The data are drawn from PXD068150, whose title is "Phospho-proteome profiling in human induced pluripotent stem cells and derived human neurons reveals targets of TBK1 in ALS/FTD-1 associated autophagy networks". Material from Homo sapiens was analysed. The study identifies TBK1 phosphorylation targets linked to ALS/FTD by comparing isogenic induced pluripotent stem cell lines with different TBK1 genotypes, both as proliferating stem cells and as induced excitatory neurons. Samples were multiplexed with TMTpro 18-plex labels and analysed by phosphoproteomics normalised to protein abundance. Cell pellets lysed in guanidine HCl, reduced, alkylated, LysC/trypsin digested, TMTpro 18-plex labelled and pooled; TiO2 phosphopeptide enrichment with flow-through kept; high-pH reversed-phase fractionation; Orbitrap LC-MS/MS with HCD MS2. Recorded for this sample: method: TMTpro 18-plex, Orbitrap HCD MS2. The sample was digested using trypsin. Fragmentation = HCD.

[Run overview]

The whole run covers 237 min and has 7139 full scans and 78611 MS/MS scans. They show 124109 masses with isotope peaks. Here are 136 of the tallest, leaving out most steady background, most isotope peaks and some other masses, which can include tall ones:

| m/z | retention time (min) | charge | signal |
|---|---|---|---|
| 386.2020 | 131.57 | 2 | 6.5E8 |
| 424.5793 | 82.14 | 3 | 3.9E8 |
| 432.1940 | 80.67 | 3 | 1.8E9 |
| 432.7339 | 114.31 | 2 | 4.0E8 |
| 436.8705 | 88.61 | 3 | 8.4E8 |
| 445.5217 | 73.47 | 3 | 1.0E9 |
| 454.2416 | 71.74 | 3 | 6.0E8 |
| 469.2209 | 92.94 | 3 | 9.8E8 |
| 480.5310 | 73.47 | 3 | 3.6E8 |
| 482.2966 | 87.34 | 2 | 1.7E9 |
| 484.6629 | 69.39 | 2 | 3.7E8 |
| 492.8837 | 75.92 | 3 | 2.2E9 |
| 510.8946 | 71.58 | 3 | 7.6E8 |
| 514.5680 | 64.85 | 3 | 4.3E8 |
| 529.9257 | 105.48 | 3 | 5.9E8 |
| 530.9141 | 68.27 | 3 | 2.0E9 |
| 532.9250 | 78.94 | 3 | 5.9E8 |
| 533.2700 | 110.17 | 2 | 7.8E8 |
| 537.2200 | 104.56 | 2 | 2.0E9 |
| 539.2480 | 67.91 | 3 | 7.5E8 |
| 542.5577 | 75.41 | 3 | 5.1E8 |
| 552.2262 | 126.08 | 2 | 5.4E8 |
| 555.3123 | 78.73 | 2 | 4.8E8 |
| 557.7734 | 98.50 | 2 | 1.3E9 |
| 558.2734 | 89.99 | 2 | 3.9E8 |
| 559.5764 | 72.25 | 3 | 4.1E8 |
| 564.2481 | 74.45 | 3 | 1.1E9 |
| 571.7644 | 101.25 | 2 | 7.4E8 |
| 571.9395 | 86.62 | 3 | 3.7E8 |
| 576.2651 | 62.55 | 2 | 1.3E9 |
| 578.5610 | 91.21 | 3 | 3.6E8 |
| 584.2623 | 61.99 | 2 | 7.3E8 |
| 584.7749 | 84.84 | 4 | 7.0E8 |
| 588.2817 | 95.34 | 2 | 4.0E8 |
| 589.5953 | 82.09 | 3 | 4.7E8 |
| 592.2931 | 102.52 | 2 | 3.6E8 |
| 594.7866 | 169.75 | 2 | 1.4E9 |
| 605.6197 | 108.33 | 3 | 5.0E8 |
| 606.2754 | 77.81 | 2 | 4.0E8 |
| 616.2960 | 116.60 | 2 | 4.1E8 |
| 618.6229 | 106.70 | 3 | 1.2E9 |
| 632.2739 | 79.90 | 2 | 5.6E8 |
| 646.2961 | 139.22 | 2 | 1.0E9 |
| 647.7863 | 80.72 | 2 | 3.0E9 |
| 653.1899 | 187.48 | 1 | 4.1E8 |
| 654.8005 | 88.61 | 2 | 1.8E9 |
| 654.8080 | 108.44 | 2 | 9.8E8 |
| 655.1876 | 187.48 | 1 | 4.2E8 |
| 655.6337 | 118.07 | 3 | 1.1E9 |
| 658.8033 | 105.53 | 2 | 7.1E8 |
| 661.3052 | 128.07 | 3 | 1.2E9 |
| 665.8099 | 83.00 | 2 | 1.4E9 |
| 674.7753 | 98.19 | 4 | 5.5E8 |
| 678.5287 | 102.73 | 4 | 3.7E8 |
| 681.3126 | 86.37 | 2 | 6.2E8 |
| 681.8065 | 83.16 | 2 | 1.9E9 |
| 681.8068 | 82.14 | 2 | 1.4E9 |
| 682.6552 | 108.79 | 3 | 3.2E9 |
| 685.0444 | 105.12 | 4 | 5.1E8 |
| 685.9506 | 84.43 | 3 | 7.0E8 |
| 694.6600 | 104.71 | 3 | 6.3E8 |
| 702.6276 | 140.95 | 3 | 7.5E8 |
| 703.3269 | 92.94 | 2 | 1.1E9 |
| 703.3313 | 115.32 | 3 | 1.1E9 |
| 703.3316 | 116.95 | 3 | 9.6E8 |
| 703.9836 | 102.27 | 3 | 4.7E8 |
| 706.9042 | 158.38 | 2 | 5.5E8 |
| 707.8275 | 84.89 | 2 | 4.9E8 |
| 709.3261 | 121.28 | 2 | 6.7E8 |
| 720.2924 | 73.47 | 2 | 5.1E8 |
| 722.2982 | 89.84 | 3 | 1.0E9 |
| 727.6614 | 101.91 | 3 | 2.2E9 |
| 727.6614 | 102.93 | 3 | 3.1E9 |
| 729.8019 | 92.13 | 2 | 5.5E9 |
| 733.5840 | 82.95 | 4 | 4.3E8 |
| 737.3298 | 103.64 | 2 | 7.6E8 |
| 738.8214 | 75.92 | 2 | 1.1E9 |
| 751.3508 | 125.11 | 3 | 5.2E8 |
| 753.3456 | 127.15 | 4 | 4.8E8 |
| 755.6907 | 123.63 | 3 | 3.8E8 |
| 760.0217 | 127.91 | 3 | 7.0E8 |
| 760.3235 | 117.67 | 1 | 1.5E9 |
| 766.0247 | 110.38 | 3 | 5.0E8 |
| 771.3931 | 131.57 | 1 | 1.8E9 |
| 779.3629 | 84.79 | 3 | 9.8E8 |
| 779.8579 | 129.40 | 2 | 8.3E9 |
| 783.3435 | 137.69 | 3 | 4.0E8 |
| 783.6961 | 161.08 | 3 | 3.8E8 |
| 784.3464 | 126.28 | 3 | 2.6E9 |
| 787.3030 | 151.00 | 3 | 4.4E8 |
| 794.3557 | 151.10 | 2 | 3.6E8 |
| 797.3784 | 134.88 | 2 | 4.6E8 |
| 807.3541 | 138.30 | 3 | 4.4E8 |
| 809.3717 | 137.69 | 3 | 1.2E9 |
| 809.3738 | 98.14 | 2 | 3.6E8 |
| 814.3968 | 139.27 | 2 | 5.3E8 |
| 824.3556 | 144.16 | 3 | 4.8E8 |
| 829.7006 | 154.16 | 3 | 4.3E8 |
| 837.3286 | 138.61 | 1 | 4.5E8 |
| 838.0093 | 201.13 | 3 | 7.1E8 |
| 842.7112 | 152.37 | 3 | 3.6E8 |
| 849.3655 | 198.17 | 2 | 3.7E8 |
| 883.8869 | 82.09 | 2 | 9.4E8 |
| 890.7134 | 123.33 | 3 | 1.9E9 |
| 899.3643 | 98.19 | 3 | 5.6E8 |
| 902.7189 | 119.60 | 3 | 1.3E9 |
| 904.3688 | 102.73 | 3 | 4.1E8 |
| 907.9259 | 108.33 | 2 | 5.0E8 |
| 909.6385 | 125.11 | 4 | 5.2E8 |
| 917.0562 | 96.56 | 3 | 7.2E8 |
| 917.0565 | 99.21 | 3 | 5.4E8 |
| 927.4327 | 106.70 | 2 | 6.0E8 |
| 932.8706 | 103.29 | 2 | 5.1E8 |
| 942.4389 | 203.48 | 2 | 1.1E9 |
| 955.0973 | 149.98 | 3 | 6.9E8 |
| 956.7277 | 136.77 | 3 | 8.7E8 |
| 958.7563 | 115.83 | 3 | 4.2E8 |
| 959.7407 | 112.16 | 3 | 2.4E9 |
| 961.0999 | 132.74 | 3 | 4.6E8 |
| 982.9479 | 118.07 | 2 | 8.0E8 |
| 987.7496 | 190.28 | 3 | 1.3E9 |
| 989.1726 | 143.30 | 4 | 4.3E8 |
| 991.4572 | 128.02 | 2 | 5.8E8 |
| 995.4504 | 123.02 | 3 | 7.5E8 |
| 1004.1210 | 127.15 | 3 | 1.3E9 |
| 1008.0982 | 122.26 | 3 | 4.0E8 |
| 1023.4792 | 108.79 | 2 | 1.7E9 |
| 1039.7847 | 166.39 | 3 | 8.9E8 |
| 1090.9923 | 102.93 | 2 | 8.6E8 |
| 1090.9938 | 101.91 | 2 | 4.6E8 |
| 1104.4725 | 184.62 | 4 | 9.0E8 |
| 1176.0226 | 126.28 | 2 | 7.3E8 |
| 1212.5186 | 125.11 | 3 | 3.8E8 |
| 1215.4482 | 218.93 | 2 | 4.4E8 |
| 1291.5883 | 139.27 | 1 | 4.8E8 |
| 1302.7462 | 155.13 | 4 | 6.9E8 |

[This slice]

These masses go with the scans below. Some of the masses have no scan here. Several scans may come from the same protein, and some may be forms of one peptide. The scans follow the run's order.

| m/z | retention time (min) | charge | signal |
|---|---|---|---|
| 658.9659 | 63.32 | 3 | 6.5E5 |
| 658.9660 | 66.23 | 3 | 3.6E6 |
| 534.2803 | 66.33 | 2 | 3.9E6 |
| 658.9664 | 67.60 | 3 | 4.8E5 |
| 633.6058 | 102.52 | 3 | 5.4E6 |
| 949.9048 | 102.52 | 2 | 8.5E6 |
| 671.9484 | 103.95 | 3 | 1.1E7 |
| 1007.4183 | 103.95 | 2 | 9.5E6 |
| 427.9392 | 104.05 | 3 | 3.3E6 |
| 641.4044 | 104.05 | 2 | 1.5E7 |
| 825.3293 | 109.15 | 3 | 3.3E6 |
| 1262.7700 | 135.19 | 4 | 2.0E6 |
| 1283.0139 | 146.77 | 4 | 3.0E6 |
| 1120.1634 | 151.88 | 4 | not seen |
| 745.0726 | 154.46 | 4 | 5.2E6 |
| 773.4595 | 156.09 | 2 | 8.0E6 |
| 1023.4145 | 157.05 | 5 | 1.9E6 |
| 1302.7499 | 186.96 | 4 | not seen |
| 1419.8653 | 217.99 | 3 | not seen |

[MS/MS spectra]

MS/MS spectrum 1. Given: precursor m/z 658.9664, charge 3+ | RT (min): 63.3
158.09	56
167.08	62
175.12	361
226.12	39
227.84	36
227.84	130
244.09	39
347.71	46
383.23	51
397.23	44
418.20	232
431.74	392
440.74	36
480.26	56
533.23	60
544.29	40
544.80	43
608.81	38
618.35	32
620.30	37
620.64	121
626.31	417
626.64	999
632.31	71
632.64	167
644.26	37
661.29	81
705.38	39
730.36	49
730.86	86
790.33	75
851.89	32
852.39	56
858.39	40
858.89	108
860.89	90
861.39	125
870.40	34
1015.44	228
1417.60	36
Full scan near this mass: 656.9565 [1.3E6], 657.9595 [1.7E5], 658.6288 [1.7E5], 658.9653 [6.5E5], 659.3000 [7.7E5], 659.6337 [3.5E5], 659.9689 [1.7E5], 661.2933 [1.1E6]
Interpretation: (+304.21)-RSSSAS(+79.97)PQEQDQDR (secure)
From: DNA-directed RNA polymerase, mitochondrial (POLRMT, O00411)
What each peak is:
158.09	56	y_1-NH3
167.08	62	n/a
175.12	361	y_1
226.12	39	int(PQ)
227.84	36	n/a
227.84	130	n/a
244.09	39	int(QD)
347.71	46	n/a
383.23	51	n/a
397.23	44	b_5^2
418.20	232	y_3
431.74	392	b_6-H3PO4^2
440.74	36	n/a
480.26	56	b_7-H3PO4^2
533.23	60	y_4
544.29	40	b_8-H3PO4^2
544.80	43	b_8-H3PO4^2 isotope
608.81	38	b_9-H3PO4^2
618.35	32	b_3-NH3
620.30	37	n/a
620.64	121	n/a
626.31	417	p-H3PO4^3
626.64	999	n/a
632.31	71	n/a
632.64	167	n/a
644.26	37	y_5-NH3
661.29	81	y_5
705.38	39	b_4-NH3
730.36	49	b_11-H3PO4^2
730.86	86	b_11-H3PO4^2 isotope
790.33	75	y_6
851.89	32	b_13-H3PO4^2
852.39	56	b_13-H3PO4^2 isotope
858.39	40	n/a
858.89	108	n/a
860.89	90	n/a
861.39	125	n/a
870.40	34	n/a
1015.44	228	y_8
1417.60	36	n/a

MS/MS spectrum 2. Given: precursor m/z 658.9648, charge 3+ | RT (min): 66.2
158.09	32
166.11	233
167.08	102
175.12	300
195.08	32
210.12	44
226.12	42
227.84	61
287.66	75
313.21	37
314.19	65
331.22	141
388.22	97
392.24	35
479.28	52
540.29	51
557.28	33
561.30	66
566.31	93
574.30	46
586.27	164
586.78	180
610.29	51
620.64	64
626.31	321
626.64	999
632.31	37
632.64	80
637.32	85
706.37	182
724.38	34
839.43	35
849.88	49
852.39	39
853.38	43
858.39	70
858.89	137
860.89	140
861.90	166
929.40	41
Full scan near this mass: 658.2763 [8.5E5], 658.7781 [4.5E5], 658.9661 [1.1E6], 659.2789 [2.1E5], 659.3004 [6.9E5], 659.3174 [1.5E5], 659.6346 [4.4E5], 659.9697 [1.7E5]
Interpretation: (+304.21)-SSSAS(+79.97)PQEQDQDRR (secure)
From: DNA-directed RNA polymerase, mitochondrial (POLRMT, O00411)
What each peak is:
158.09	32	y_1-NH3
166.11	233	y_2^2
167.08	102	n/a
175.12	300	y_1
195.08	32	n/a
210.12	44	n/a
226.12	42	n/a
227.84	61	n/a
287.66	75	y_4^2
313.21	37	y_2-H2O
314.19	65	y_2-NH3
331.22	141	y_2
388.22	97	n/a
392.24	35	b_1
479.28	52	b_2
540.29	51	n/a
557.28	33	y_4-NH3
561.30	66	n/a
566.31	93	b_3
574.30	46	y_4
586.27	164	y_9^2
586.78	180	y_9^2 isotope
610.29	51	n/a
620.64	64	n/a
626.31	321	p-H3PO4^3
626.64	999	n/a
632.31	37	n/a
632.64	80	n/a
637.32	85	n/a
706.37	182	b_5-H3PO4
724.38	34	n/a
839.43	35	n/a
849.88	49	n/a
852.39	39	n/a
853.38	43	n/a
858.39	70	n/a
858.89	137	n/a
860.89	140	n/a
861.90	166	n/a
929.40	41	y_7-NH3

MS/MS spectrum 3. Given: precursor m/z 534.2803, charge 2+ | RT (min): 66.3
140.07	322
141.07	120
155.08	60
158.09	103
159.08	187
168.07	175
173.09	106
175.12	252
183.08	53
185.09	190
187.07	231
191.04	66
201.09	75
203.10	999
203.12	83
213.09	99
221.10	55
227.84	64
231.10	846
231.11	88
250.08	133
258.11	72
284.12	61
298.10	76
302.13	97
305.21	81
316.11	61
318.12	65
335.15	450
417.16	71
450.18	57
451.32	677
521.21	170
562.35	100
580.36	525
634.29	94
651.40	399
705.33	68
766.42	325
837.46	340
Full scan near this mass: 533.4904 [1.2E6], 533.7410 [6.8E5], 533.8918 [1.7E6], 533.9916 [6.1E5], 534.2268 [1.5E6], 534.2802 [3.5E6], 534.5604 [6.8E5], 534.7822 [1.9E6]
Interpretation: TEADAEK(+304.21) (secure)
From: Nucleolin (NCL, P19338)
What each peak is:
140.07	322	n/a
141.07	120	n/a
155.08	60	n/a
158.09	103	n/a
159.08	187	int(AD-CO)
168.07	175	n/a
173.09	106	int(EA-CO)
175.12	252	n/a
183.08	53	int(EA-H2O)
185.09	190	n/a
187.07	231	int(AD)
191.04	66	n/a
201.09	75	int(EA)
203.10	999	a_2
203.12	83	n/a
213.09	99	b_2-H2O
221.10	55	n/a
227.84	64	n/a
231.10	846	b_2
231.11	88	n/a
250.08	133	n/a
258.11	72	int(ADA)
284.12	61	b_3-H2O
298.10	76	int(EAD-H2O)
302.13	97	b_3
305.21	81	tag ion
316.11	61	int(EAD)
318.12	65	n/a
335.15	450	n/a
417.16	71	b_4
450.18	57	n/a
451.32	677	y_1
521.21	170	n/a
562.35	100	y_2-H2O
580.36	525	y_2
634.29	94	n/a
651.40	399	y_3
705.33	68	n/a
766.42	325	y_4
837.46	340	y_5

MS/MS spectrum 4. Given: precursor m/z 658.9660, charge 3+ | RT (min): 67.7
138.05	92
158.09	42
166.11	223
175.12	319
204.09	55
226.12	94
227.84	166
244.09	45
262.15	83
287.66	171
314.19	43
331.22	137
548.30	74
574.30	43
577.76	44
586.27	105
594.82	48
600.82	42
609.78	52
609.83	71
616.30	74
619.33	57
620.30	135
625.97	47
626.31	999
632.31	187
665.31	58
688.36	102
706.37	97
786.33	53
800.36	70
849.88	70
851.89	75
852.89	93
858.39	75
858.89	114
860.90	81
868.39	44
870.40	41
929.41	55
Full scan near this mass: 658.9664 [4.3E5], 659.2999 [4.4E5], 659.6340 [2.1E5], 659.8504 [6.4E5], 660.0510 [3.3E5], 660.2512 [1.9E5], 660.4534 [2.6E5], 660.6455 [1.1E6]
Interpretation: (+304.21)-SSS(+79.97)ASPQEQDQDRR (outside chance) or (+304.21)-S(+79.97)SSASPQEQDQDRR (outside chance) or (+304.21)-SS(+79.97)SASPQEQDQDRR (outside chance)
These differ only in where the modification sits.
From: DNA-directed RNA polymerase, mitochondrial (POLRMT, O00411)
What each peak is, taking the likeliest candidate:
138.05	92	n/a
158.09	42	y_1-NH3
166.11	223	y_2^2
175.12	319	y_1
204.09	55	n/a
226.12	94	int(PQ)
227.84	166	n/a
244.09	45	int(QD)
262.15	83	n/a
287.66	171	y_4^2
314.19	43	y_2-NH3
331.22	137	y_2
548.30	74	b_3-H3PO4
574.30	43	y_4
577.76	44	y_9-NH3^2
586.27	105	y_9^2
594.82	48	n/a
600.82	42	n/a
609.78	52	n/a
609.83	71	n/a
616.30	74	n/a
619.33	57	b_4-H3PO4
620.30	135	n/a
625.97	47	n/a
626.31	999	p-H3PO4^3
632.31	187	n/a
665.31	58	y_11^2
688.36	102	n/a
706.37	97	b_5-H3PO4
786.33	53	b_5-H2O
800.36	70	y_6-NH3
849.88	70	n/a
851.89	75	n/a
852.89	93	n/a
858.39	75	n/a
858.89	114	n/a
860.90	81	n/a
868.39	44	n/a
870.40	41	n/a
929.41	55	y_7-NH3

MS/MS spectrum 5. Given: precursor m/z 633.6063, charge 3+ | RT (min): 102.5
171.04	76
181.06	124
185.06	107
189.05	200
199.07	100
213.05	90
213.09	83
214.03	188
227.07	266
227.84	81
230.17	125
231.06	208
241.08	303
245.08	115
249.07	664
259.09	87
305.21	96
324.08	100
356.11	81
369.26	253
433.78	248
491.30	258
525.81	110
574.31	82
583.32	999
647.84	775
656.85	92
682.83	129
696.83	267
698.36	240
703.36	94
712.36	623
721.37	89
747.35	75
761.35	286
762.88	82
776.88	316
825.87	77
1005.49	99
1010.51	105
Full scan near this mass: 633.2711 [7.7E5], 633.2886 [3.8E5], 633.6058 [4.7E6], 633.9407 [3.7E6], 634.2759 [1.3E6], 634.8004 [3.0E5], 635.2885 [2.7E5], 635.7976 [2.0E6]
Interpretation: (+304.21)-K(+304.21)EDS(+79.97)DEEEDD (secure)
From: Nucleolin (NCL, P19338)
What each peak is:
171.04	76	n/a
181.06	124	n/a
185.06	107	n/a
189.05	200	n/a
199.07	100	n/a
213.05	90	n/a
213.09	83	n/a
214.03	188	n/a
227.07	266	int(ED-H2O)
227.84	81	n/a
230.17	125	n/a
231.06	208	y_2-H2O
241.08	303	int(EE-H2O)
245.08	115	int(ED)
249.07	664	y_2
259.09	87	int(EE)
305.21	96	tag ion
324.08	100	n/a
356.11	81	n/a
369.26	253	b_1^2
433.78	248	b_2^2
491.30	258	b_3^2
525.81	110	b_4-H3PO4^2
574.31	82	n/a
583.32	999	b_5-H3PO4^2
647.84	775	b_6-H3PO4^2
656.85	92	n/a
682.83	129	n/a
696.83	267	b_6^2
698.36	240	n/a
703.36	94	n/a
712.36	623	b_7-H3PO4^2
721.37	89	n/a
747.35	75	n/a
761.35	286	b_7^2
762.88	82	n/a
776.88	316	b_8-H3PO4^2
825.87	77	b_8^2
1005.49	99	n/a
1010.51	105	n/a

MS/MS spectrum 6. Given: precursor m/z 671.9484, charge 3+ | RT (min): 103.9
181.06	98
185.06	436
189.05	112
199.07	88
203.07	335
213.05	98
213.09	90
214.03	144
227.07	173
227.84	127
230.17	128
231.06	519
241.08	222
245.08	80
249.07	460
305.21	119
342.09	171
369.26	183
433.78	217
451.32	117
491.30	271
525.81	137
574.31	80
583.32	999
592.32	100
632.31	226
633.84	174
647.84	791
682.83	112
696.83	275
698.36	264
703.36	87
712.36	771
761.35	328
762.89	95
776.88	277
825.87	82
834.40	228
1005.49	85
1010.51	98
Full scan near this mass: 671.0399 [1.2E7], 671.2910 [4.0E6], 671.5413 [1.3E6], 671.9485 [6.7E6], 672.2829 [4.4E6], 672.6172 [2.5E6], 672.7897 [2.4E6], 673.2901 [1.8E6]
Compared with scan 5, this peptide measures about 115.03 Da heavier. Recurring here: that scan's b_1^2, b_2^2, b_3^2, b_6^2, b_7^2, b_8^2 and y_2.
Interpretation: (+304.21)-K(+304.21)EDS(+79.97)DEEEDDD (secure)
From: Nucleolin (NCL, P19338)
What each peak is:
181.06	98	n/a
185.06	436	n/a
189.05	112	n/a
199.07	88	n/a
203.07	335	n/a
213.05	98	n/a
213.09	90	n/a
214.03	144	n/a
227.07	173	int(ED-H2O)
227.84	127	n/a
230.17	128	n/a
231.06	519	y_2-H2O
241.08	222	n/a
245.08	80	int(ED)
249.07	460	y_2
305.21	119	tag ion
342.09	171	n/a
369.26	183	b_1^2
433.78	217	b_2^2
451.32	117	n/a
491.30	271	b_3^2
525.81	137	b_4-H3PO4^2
574.31	80	n/a
583.32	999	b_5-H3PO4^2
592.32	100	n/a
632.31	226	b_5^2
633.84	174	n/a
647.84	791	b_6-H3PO4^2
682.83	112	n/a
696.83	275	b_6^2
698.36	264	n/a
703.36	87	n/a
712.36	771	b_7-H3PO4^2
761.35	328	b_7^2
762.89	95	n/a
776.88	277	b_8-H3PO4^2
825.87	82	b_8^2
834.40	228	b_9-H3PO4^2
1005.49	85	n/a
1010.51	98	n/a

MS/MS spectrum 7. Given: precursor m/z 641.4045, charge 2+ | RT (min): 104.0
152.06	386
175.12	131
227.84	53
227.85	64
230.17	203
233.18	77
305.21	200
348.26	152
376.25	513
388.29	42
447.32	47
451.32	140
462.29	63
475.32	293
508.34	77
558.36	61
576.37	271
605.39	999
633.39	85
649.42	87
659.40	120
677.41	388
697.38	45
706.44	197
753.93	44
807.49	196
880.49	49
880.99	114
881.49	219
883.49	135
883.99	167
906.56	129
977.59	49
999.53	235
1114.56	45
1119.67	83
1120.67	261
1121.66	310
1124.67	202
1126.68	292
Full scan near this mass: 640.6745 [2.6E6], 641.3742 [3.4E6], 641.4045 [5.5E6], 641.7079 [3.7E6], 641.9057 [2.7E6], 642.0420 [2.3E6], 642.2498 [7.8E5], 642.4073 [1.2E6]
Interpretation: (+304.21)-AVTTPGK(+304.21) (secure)
From: Nucleolin (NCL, P19338)
What each peak is:
152.06	386	n/a
175.12	131	n/a
227.84	53	n/a
227.85	64	n/a
230.17	203	n/a
233.18	77	n/a
305.21	200	tag ion
348.26	152	a_1
376.25	513	b_1
388.29	42	n/a
447.32	47	a_2
451.32	140	y_1
462.29	63	n/a
475.32	293	b_2
508.34	77	y_2
558.36	61	b_3-H2O
576.37	271	b_3
605.39	999	y_3
633.39	85	n/a
649.42	87	a_4
659.40	120	b_4-H2O
677.41	388	b_4
697.38	45	n/a
706.44	197	y_4
753.93	44	n/a
807.49	196	y_5
880.49	49	n/a
880.99	114	n/a
881.49	219	n/a
883.49	135	n/a
883.99	167	n/a
906.56	129	y_6
977.59	49	n/a
999.53	235	n/a
1114.56	45	n/a
1119.67	83	n/a
1120.67	261	n/a
1121.66	310	n/a
1124.67	202	n/a
1126.68	292	n/a

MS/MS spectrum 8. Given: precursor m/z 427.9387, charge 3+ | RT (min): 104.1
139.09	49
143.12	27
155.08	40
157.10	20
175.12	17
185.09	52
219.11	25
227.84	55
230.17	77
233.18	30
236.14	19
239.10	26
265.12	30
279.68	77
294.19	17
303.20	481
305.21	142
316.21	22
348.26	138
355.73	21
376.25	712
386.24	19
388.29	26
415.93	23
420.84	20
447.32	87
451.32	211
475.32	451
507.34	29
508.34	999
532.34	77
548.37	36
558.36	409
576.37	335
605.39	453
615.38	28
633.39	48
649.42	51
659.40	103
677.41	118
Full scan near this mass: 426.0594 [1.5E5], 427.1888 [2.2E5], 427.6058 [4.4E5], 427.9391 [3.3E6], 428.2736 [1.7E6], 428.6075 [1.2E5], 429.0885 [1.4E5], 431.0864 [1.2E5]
The same neutral mass as scan 7, in a different charge state and at about the same time. Shared peaks include that scan's b_1, b_2, b_3, b_4, y_1, y_2 and y_3.
Interpretation: (+304.21)-AVTTPGK(+304.21) (secure)
From: Nucleolin (NCL, P19338)
What each peak is:
139.09	49	n/a
143.12	27	n/a
155.08	40	int(PG)
157.10	20	n/a
175.12	17	n/a
185.09	52	n/a
219.11	25	n/a
227.84	55	n/a
230.17	77	n/a
233.18	30	n/a
236.14	19	n/a
239.10	26	n/a
265.12	30	n/a
279.68	77	n/a
294.19	17	n/a
303.20	481	y_3^2
305.21	142	tag ion
316.21	22	n/a
348.26	138	a_1
355.73	21	n/a
376.25	712	b_1
386.24	19	n/a
388.29	26	n/a
415.93	23	n/a
420.84	20	n/a
447.32	87	a_2
451.32	211	y_1
475.32	451	b_2
507.34	29	n/a
508.34	999	y_2
532.34	77	n/a
548.37	36	a_3
558.36	409	b_3-H2O
576.37	335	b_3
605.39	453	y_3
615.38	28	n/a
633.39	48	n/a
649.42	51	a_4
659.40	103	b_4-H2O
677.41	118	b_4

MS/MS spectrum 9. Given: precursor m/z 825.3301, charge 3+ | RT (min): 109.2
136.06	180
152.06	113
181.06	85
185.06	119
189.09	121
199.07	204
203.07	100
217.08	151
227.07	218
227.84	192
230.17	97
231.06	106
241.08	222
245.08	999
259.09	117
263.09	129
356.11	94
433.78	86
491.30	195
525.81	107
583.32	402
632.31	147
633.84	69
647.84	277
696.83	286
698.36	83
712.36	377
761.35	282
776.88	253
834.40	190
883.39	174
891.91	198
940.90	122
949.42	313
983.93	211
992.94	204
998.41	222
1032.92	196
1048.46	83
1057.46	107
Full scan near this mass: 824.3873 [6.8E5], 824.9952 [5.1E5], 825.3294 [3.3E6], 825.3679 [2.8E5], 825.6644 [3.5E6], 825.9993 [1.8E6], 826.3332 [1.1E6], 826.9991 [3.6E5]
Compared with scan 6, the neutral mass is about 460.15 Da heavier. Recurring here: scan 6's b_2^2, b_3^2, b_5^2, b_6^2 and b_7^2.
Interpretation: (+304.21)-K(+304.21)EDS(+79.97)DEEEDDDSEED (favoured)
From: Nucleolin (NCL, P19338), if the peptide is right
What each peak is:
136.06	180	n/a
152.06	113	n/a
181.06	85	n/a
185.06	119	int(DS-H2O)
189.09	121	int(SE-CO)
199.07	204	int(SE-H2O)
203.07	100	int(DS)
217.08	151	int(SE)
227.07	218	n/a
227.84	192	n/a
230.17	97	n/a
231.06	106	int(DD)
241.08	222	int(EE-H2O)
245.08	999	y_2-H2O
259.09	117	int(EE)
263.09	129	y_2
356.11	94	n/a
433.78	86	b_2^2
491.30	195	b_3^2
525.81	107	b_4-H3PO4^2
583.32	402	b_5-H3PO4^2
632.31	147	b_5^2
633.84	69	n/a
647.84	277	b_6-H3PO4^2
696.83	286	b_6^2
698.36	83	n/a
712.36	377	b_7-H3PO4^2
761.35	282	b_7^2
776.88	253	b_8-H3PO4^2
834.40	190	b_9-H3PO4^2
883.39	174	b_9^2
891.91	198	b_10-H3PO4^2
940.90	122	b_10^2
949.42	313	b_11-H3PO4^2
983.93	211	n/a
992.94	204	b_12-H3PO4^2
998.41	222	b_11^2
1032.92	196	b_12-H2O^2
1048.46	83	n/a
1057.46	107	b_13-H3PO4^2

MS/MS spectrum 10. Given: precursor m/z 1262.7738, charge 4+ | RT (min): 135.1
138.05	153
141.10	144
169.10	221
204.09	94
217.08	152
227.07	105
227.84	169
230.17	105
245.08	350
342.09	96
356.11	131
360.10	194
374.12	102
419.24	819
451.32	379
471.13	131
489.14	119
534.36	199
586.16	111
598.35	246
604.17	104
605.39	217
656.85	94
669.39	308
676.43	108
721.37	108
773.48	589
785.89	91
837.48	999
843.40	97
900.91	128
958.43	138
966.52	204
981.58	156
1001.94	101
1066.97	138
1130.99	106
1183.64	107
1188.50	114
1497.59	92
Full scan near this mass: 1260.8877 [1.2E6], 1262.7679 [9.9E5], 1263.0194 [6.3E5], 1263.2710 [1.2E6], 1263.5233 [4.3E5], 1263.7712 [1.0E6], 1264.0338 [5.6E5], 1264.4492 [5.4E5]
Interpretation: (+304.21)-K(+304.21)EDSDEEEDDDSEEDEEDDEDEDEDEDEIEPAAM(+15.99)K(+304.21) (probable)
From: Nucleolin (NCL, P19338)
What each peak is:
138.05	153	n/a
141.10	144	int(PA-CO)
169.10	221	int(PA)
204.09	94	n/a
217.08	152	int(SE)
227.07	105	int(ED-H2O)
227.84	169	n/a
230.17	105	n/a
245.08	350	int(ED)
342.09	96	int(EDD-H2O)
356.11	131	int(DEE-H2O)
360.10	194	int(EDD)
374.12	102	int(DEE)
419.24	819	y_5^2
451.32	379	y_1
471.13	131	n/a
489.14	119	int(EEDD)
534.36	199	y_2-CH4SO
586.16	111	n/a
598.35	246	y_2
604.17	104	n/a
605.39	217	y_3-CH4SO
656.85	94	b_6^2
669.39	308	y_3
676.43	108	y_4-CH4SO
721.37	108	b_7^2
773.48	589	y_5-CH4SO
785.89	91	b_8^2
837.48	999	y_5
843.40	97	b_9^2
900.91	128	b_10^2
958.43	138	b_11^2
966.52	204	y_6
981.58	156	b_3
1001.94	101	b_12^2
1066.97	138	n/a
1130.99	106	b_14^2
1183.64	107	b_5
1188.50	114	b_15^2
1497.59	92	n/a

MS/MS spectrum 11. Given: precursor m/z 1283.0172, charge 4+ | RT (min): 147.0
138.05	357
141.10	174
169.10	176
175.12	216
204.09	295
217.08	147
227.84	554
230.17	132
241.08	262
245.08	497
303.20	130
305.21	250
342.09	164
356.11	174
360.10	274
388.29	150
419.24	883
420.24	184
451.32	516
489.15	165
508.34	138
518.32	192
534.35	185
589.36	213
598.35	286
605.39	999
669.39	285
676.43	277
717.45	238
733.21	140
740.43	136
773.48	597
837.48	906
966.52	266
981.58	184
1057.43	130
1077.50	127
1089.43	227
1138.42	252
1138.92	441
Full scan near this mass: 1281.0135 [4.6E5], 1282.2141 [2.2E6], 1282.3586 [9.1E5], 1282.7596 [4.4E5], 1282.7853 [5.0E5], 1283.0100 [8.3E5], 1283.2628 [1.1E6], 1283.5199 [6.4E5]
Interpretation: (+304.21)-K(+304.21)EDS(+79.97)DEEEDDDSEEDEEDDEDEDEDEDEIEPAAM(+15.99)K(+304.21) via the M+1 peak (outside chance) or (+304.21)-K(+304.21)EDSDEEEDDDS(+79.97)EEDEEDDEDEDEDEDEIEPAAM(+15.99)K(+304.21) via the M+1 peak (outside chance)
These differ only in where the modification sits.
From: Nucleolin (NCL, P19338), if the peptide is right
What each peak is, taking the likeliest candidate:
138.05	357	n/a
141.10	174	n/a
169.10	176	n/a
175.12	216	n/a
204.09	295	n/a
217.08	147	n/a
227.84	554	n/a
230.17	132	n/a
241.08	262	n/a
245.08	497	n/a
303.20	130	n/a
305.21	250	tag ion
342.09	164	int(EDD-H2O)
356.11	174	n/a
360.10	274	int(EDD)
388.29	150	n/a
419.24	883	y_5^2
420.24	184	n/a
451.32	516	y_1
489.15	165	int(EEDD)
508.34	138	n/a
518.32	192	n/a
534.35	185	y_2-CH4SO
589.36	213	n/a
598.35	286	y_2
605.39	999	y_3-CH4SO
669.39	285	y_3
676.43	277	y_4-CH4SO
717.45	238	n/a
733.21	140	n/a
740.43	136	y_4
773.48	597	y_5-CH4SO
837.48	906	y_5
966.52	266	y_6
981.58	184	b_3
1057.43	130	n/a
1077.50	127	n/a
1089.43	227	n/a
1138.42	252	n/a
1138.92	441	n/a

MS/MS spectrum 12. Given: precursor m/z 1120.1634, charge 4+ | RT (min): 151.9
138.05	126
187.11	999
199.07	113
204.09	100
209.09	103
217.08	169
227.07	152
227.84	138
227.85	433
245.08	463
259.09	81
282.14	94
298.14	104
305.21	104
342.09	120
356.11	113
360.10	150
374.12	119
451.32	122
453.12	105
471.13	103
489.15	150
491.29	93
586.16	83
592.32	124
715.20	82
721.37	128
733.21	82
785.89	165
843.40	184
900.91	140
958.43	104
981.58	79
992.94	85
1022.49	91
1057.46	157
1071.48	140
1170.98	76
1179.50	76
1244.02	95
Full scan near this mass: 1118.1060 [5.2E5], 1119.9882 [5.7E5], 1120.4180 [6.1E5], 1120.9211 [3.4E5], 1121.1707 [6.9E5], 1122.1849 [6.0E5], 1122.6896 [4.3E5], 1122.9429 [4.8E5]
Compared with scan 10, this peptide measures about 570.44 Da lighter. Shared peaks include scan 10's b_3, b_7^2, b_8^2, b_9^2, b_10^2 and b_11^2.
Interpretation: (+304.21)-K(+304.21)EDSDEEEDDDS(+79.97)EEDEEDDEDEDEDEDEIEPA (probable)
From: Nucleolin (NCL, P19338)
What each peak is:
138.05	126	n/a
187.11	999	y_2
199.07	113	n/a
204.09	100	n/a
209.09	103	n/a
217.08	169	int(ED-CO)
227.07	152	int(ED-H2O)
227.84	138	n/a
227.85	433	n/a
245.08	463	int(ED)
259.09	81	int(EE)
282.14	94	n/a
298.14	104	y_3-H2O
305.21	104	tag ion
342.09	120	int(EDD-H2O)
356.11	113	int(DEE-H2O)
360.10	150	int(EDD)
374.12	119	int(DEE)
451.32	122	n/a
453.12	105	n/a
471.13	103	n/a
489.15	150	int(EEDD)
491.29	93	b_3^2
586.16	83	n/a
592.32	124	b_5^2
715.20	82	n/a
721.37	128	b_7^2
733.21	82	n/a
785.89	165	b_8^2
843.40	184	b_9^2
900.91	140	b_10^2
958.43	104	b_11^2
981.58	79	b_3
992.94	85	b_12-H3PO4^2
1022.49	91	n/a
1057.46	157	b_13-H3PO4^2
1071.48	140	n/a
1170.98	76	n/a
1179.50	76	b_15-H3PO4^2
1244.02	95	b_16-H3PO4^2

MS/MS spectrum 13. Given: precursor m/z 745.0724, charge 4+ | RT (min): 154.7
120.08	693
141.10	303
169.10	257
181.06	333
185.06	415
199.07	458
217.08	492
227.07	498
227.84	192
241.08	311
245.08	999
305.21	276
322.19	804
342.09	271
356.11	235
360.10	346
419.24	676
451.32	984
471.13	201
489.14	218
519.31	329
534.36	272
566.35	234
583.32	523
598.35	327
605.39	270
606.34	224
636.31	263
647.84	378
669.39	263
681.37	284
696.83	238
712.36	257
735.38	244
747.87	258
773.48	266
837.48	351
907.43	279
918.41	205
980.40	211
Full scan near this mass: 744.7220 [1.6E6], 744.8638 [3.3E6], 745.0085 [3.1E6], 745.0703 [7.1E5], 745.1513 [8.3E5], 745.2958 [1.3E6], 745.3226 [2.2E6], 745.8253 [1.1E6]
Relative to scan 10, this peptide measures about 2070.81 Da lighter. Shared peaks include scan 10's y_1, y_2, y_3, y_5 and y_5^2.
Interpretation: (+304.21)-EEDDEDEDEDEDEIEPAAM(+15.99)K(+304.21) (uncertain)
From: Nucleolin (NCL, P19338), if the peptide is right
What each peak is:
120.08	693	n/a
141.10	303	n/a
169.10	257	n/a
181.06	333	n/a
185.06	415	n/a
199.07	458	n/a
217.08	492	n/a
227.07	498	n/a
227.84	192	n/a
241.08	311	n/a
245.08	999	n/a
305.21	276	tag ion
322.19	804	n/a
342.09	271	n/a
356.11	235	n/a
360.10	346	n/a
419.24	676	y_5^2
451.32	984	y_1
471.13	201	n/a
489.14	218	n/a
519.31	329	n/a
534.36	272	y_2-CH4SO
566.35	234	n/a
583.32	523	n/a
598.35	327	y_2
605.39	270	y_3-CH4SO
606.34	224	n/a
636.31	263	n/a
647.84	378	n/a
669.39	263	y_3
681.37	284	n/a
696.83	238	n/a
712.36	257	n/a
735.38	244	n/a
747.87	258	n/a
773.48	266	y_5-CH4SO
837.48	351	y_5
907.43	279	n/a
918.41	205	n/a
980.40	211	n/a

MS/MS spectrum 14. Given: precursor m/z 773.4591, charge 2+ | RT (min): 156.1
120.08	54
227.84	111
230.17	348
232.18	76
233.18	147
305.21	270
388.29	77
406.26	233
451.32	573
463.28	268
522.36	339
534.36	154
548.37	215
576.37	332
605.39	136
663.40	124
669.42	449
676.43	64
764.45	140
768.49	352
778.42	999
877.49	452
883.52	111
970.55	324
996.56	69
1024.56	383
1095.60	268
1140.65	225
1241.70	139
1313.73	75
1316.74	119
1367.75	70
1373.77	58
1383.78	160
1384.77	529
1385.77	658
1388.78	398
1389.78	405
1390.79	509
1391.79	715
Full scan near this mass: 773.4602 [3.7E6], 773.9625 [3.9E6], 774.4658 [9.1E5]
Interpretation: (+304.21)-TGISDVFAK(+304.21) (secure)
From: Nucleolin (NCL, P19338)
What each peak is:
120.08	54	Imm-F
227.84	111	n/a
230.17	348	n/a
232.18	76	n/a
233.18	147	n/a
305.21	270	tag ion
388.29	77	n/a
406.26	233	b_1
451.32	573	y_1
463.28	268	b_2
522.36	339	y_2
534.36	154	n/a
548.37	215	a_3
576.37	332	b_3
605.39	136	n/a
663.40	124	b_4
669.42	449	y_3
676.43	64	n/a
764.45	140	p-H2O^2
768.49	352	y_4
778.42	999	b_5
877.49	452	b_6
883.52	111	y_5
970.55	324	y_6
996.56	69	a_7
1024.56	383	b_7
1095.60	268	b_8
1140.65	225	y_8
1241.70	139	n/a
1313.73	75	n/a
1316.74	119	n/a
1367.75	70	n/a
1373.77	58	n/a
1383.78	160	n/a
1384.77	529	n/a
1385.77	658	n/a
1388.78	398	n/a
1389.78	405	n/a
1390.79	509	n/a
1391.79	715	n/a

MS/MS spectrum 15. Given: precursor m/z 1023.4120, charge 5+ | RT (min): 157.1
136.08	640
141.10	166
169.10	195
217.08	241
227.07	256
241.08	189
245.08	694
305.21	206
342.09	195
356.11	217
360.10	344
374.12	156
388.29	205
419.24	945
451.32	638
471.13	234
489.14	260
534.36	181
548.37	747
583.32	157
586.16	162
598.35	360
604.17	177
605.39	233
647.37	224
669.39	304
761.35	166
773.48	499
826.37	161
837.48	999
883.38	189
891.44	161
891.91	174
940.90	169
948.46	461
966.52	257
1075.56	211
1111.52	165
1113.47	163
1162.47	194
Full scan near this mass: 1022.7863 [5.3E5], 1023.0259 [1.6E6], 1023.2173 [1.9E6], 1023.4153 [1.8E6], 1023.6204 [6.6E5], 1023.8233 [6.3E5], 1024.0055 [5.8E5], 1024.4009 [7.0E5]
Interpretation: (+304.21)-K(+304.21)EDS(+79.97)DEEEDDDSEEDEEDDEDEDEDEDEIEPAAMK(+304.21) via the M+1 peak (uncertain)
From: Nucleolin (NCL, P19338), if the peptide is right
What each peak is:
136.08	640	n/a
141.10	166	n/a
169.10	195	n/a
217.08	241	n/a
227.07	256	n/a
241.08	189	n/a
245.08	694	n/a
305.21	206	tag ion
342.09	195	n/a
356.11	217	n/a
360.10	344	n/a
374.12	156	n/a
388.29	205	n/a
419.24	945	n/a
451.32	638	y_1
471.13	234	n/a
489.14	260	n/a
534.36	181	n/a
548.37	747	n/a
583.32	157	b_5-H3PO4^2
586.16	162	n/a
598.35	360	n/a
604.17	177	n/a
605.39	233	n/a
647.37	224	n/a
669.39	304	n/a
761.35	166	b_7^2
773.48	499	n/a
826.37	161	n/a
837.48	999	n/a
883.38	189	b_9^2
891.44	161	n/a
891.91	174	b_10-H3PO4^2
940.90	169	b_10^2
948.46	461	n/a
966.52	257	n/a
1075.56	211	n/a
1111.52	165	n/a
1113.47	163	n/a
1162.47	194	b_14-NH3^2

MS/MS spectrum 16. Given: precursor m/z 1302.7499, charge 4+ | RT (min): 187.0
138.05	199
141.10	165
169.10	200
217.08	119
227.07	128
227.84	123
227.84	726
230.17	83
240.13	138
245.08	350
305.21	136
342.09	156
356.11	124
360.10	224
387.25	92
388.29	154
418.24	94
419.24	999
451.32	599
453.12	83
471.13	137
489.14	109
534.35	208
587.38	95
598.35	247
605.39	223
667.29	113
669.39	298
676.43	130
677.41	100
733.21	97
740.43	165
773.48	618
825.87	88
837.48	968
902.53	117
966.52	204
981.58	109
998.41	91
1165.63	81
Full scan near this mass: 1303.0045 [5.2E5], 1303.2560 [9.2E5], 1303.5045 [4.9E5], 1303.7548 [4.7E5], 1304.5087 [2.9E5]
Against scan 10, the neutral mass is about 159.90 Da heavier. Recurring here: scan 10's b_3, y_1, y_2, y_3, y_5, y_5^2 and y_6.
Interpretation: (+304.21)-K(+304.21)EDS(+79.97)DEEEDDDS(+79.97)EEDEEDDEDEDEDEDEIEPAAM(+15.99)K(+304.21) (probable)
From: Nucleolin (NCL, P19338)
What each peak is:
138.05	199	n/a
141.10	165	int(PA-CO)
169.10	200	int(PA)
217.08	119	int(ED-CO)
227.07	128	int(ED-H2O)
227.84	123	n/a
227.84	726	n/a
230.17	83	n/a
240.13	138	int(PAA)
245.08	350	int(ED)
305.21	136	tag ion
342.09	156	int(EDD-H2O)
356.11	124	n/a
360.10	224	int(EDD)
387.25	92	y_5-CH4SO^2
388.29	154	n/a
418.24	94	n/a
419.24	999	y_5^2
451.32	599	y_1
453.12	83	n/a
471.13	137	n/a
489.14	109	int(EEDD)
534.35	208	y_2-CH4SO
587.38	95	n/a
598.35	247	y_2
605.39	223	y_3-CH4SO
667.29	113	n/a
669.39	298	y_3
676.43	130	y_4-CH4SO
677.41	100	n/a
733.21	97	n/a
740.43	165	y_4
773.48	618	y_5-CH4SO
825.87	88	b_8^2
837.48	968	y_5
902.53	117	y_6-CH4SO
966.52	204	y_6
981.58	109	b_3
998.41	91	b_11^2
1165.63	81	b_5-H3PO4

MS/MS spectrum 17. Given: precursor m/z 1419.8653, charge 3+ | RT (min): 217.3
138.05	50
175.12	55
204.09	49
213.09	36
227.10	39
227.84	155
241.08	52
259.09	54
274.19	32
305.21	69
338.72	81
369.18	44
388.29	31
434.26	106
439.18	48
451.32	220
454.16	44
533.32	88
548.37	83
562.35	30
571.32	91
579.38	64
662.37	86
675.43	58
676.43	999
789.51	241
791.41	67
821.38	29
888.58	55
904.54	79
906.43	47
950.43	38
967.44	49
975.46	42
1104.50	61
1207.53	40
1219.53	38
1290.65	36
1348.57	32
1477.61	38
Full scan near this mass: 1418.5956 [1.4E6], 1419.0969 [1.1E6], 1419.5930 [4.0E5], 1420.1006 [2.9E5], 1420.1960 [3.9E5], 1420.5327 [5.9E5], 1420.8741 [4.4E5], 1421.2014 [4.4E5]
Interpretation: (+304.21)-EVEEDS(+79.97)EDEEM(+15.99)S(+79.97)EDEEDDS(+79.97)S(+79.97)GEEVVIPQK(+304.21) (probable)
From: Nucleolin (NCL, P19338)
What each peak is:
138.05	50	n/a
175.12	55	n/a
204.09	49	n/a
213.09	36	n/a
227.10	39	n/a
227.84	155	n/a
241.08	52	int(EE-H2O)
259.09	54	int(EE)
274.19	32	n/a
305.21	69	tag ion
338.72	81	y_3^2
369.18	44	n/a
388.29	31	n/a
434.26	106	b_1
439.18	48	n/a
451.32	220	y_1
454.16	44	n/a
533.32	88	b_2
548.37	83	n/a
562.35	30	y_2-NH3
571.32	91	n/a
579.38	64	y_2
662.37	86	b_3
675.43	58	n/a
676.43	999	y_3
789.51	241	y_4
791.41	67	b_4
821.38	29	n/a
888.58	55	y_5
904.54	79	n/a
906.43	47	b_5
950.43	38	n/a
967.44	49	n/a
975.46	42	b_6-H3PO4
1104.50	61	b_7-H3PO4
1207.53	40	n/a
1219.53	38	b_8-H3PO4
1290.65	36	n/a
1348.57	32	b_9-H3PO4
1477.61	38	b_10-H3PO4

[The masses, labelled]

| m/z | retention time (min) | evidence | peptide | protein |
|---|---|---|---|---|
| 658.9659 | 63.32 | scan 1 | (+304.21)-RSSSAS(+79.97)PQEQDQDR | POLRMT |
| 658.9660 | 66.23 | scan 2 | (+304.21)-SSSAS(+79.97)PQEQDQDRR | POLRMT |
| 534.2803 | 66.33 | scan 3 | TEADAEK(+304.21) | NCL |
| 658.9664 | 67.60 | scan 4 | (+304.21)-SSS(+79.97)ASPQEQDQDRR (site uncertain) | POLRMT |
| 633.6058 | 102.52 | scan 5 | (+304.21)-K(+304.21)EDS(+79.97)DEEEDD | NCL |
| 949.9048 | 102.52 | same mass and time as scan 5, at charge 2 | (+304.21)-K(+304.21)EDS(+79.97)DEEEDD | NCL |
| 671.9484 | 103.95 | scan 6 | (+304.21)-K(+304.21)EDS(+79.97)DEEEDDD | NCL |
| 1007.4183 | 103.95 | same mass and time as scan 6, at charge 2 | (+304.21)-K(+304.21)EDS(+79.97)DEEEDDD | NCL |
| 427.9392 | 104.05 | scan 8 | (+304.21)-AVTTPGK(+304.21) | NCL |
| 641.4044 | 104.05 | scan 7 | (+304.21)-AVTTPGK(+304.21) | NCL |
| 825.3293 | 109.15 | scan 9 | (+304.21)-K(+304.21)EDS(+79.97)DEEEDDDSEED (uncertain) | NCL, if the peptide is right |
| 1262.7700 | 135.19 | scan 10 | (+304.21)-K(+304.21)EDSDEEEDDDSEEDEEDDEDEDEDEDEIEPAAM(+15.99)K(+304.21) | NCL |
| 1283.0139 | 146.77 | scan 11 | (+304.21)-K(+304.21)EDS(+79.97)DEEEDDDSEEDEEDDEDEDEDEDEIEPAAM(+15.99)K(+304.21) via the M+1 peak (only a guess) | NCL, if the peptide is right |
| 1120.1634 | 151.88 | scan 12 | (+304.21)-K(+304.21)EDSDEEEDDDS(+79.97)EEDEEDDEDEDEDEDEIEPA | NCL |
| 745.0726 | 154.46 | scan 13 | (+304.21)-EEDDEDEDEDEDEIEPAAM(+15.99)K(+304.21) (uncertain) | NCL, if the peptide is right |
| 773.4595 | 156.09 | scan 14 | (+304.21)-TGISDVFAK(+304.21) | NCL |
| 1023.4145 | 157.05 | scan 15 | (+304.21)-K(+304.21)EDS(+79.97)DEEEDDDSEEDEEDDEDEDEDEDEIEPAAMK(+304.21) via the M+1 peak (uncertain) | NCL, if the peptide is right |
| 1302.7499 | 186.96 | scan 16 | (+304.21)-K(+304.21)EDS(+79.97)DEEEDDDS(+79.97)EEDEEDDEDEDEDEDEIEPAAM(+15.99)K(+304.21) | NCL |
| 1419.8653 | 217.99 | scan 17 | (+304.21)-EVEEDS(+79.97)EDEEM(+15.99)S(+79.97)EDEEDDS(+79.97)S(+79.97)GEEVVIPQK(+304.21) | NCL |

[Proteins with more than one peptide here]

- Scans 1, 2 and 4: 2 peptides of DNA-directed RNA polymerase, mitochondrial (POLRMT, O00411). These scans cover residues 40-54 of its 1230 residues.
- Scans 3, 5, 6, 7, 8, 10, 12, 14, 16 and 17: 8 peptides of Nucleolin (NCL, P19338). These scans cover residues 23-51, 103-109, 142-176, 325-333 and 438-444 of its 710 residues. Scans 9, 11, 13 and 15 may belong here too.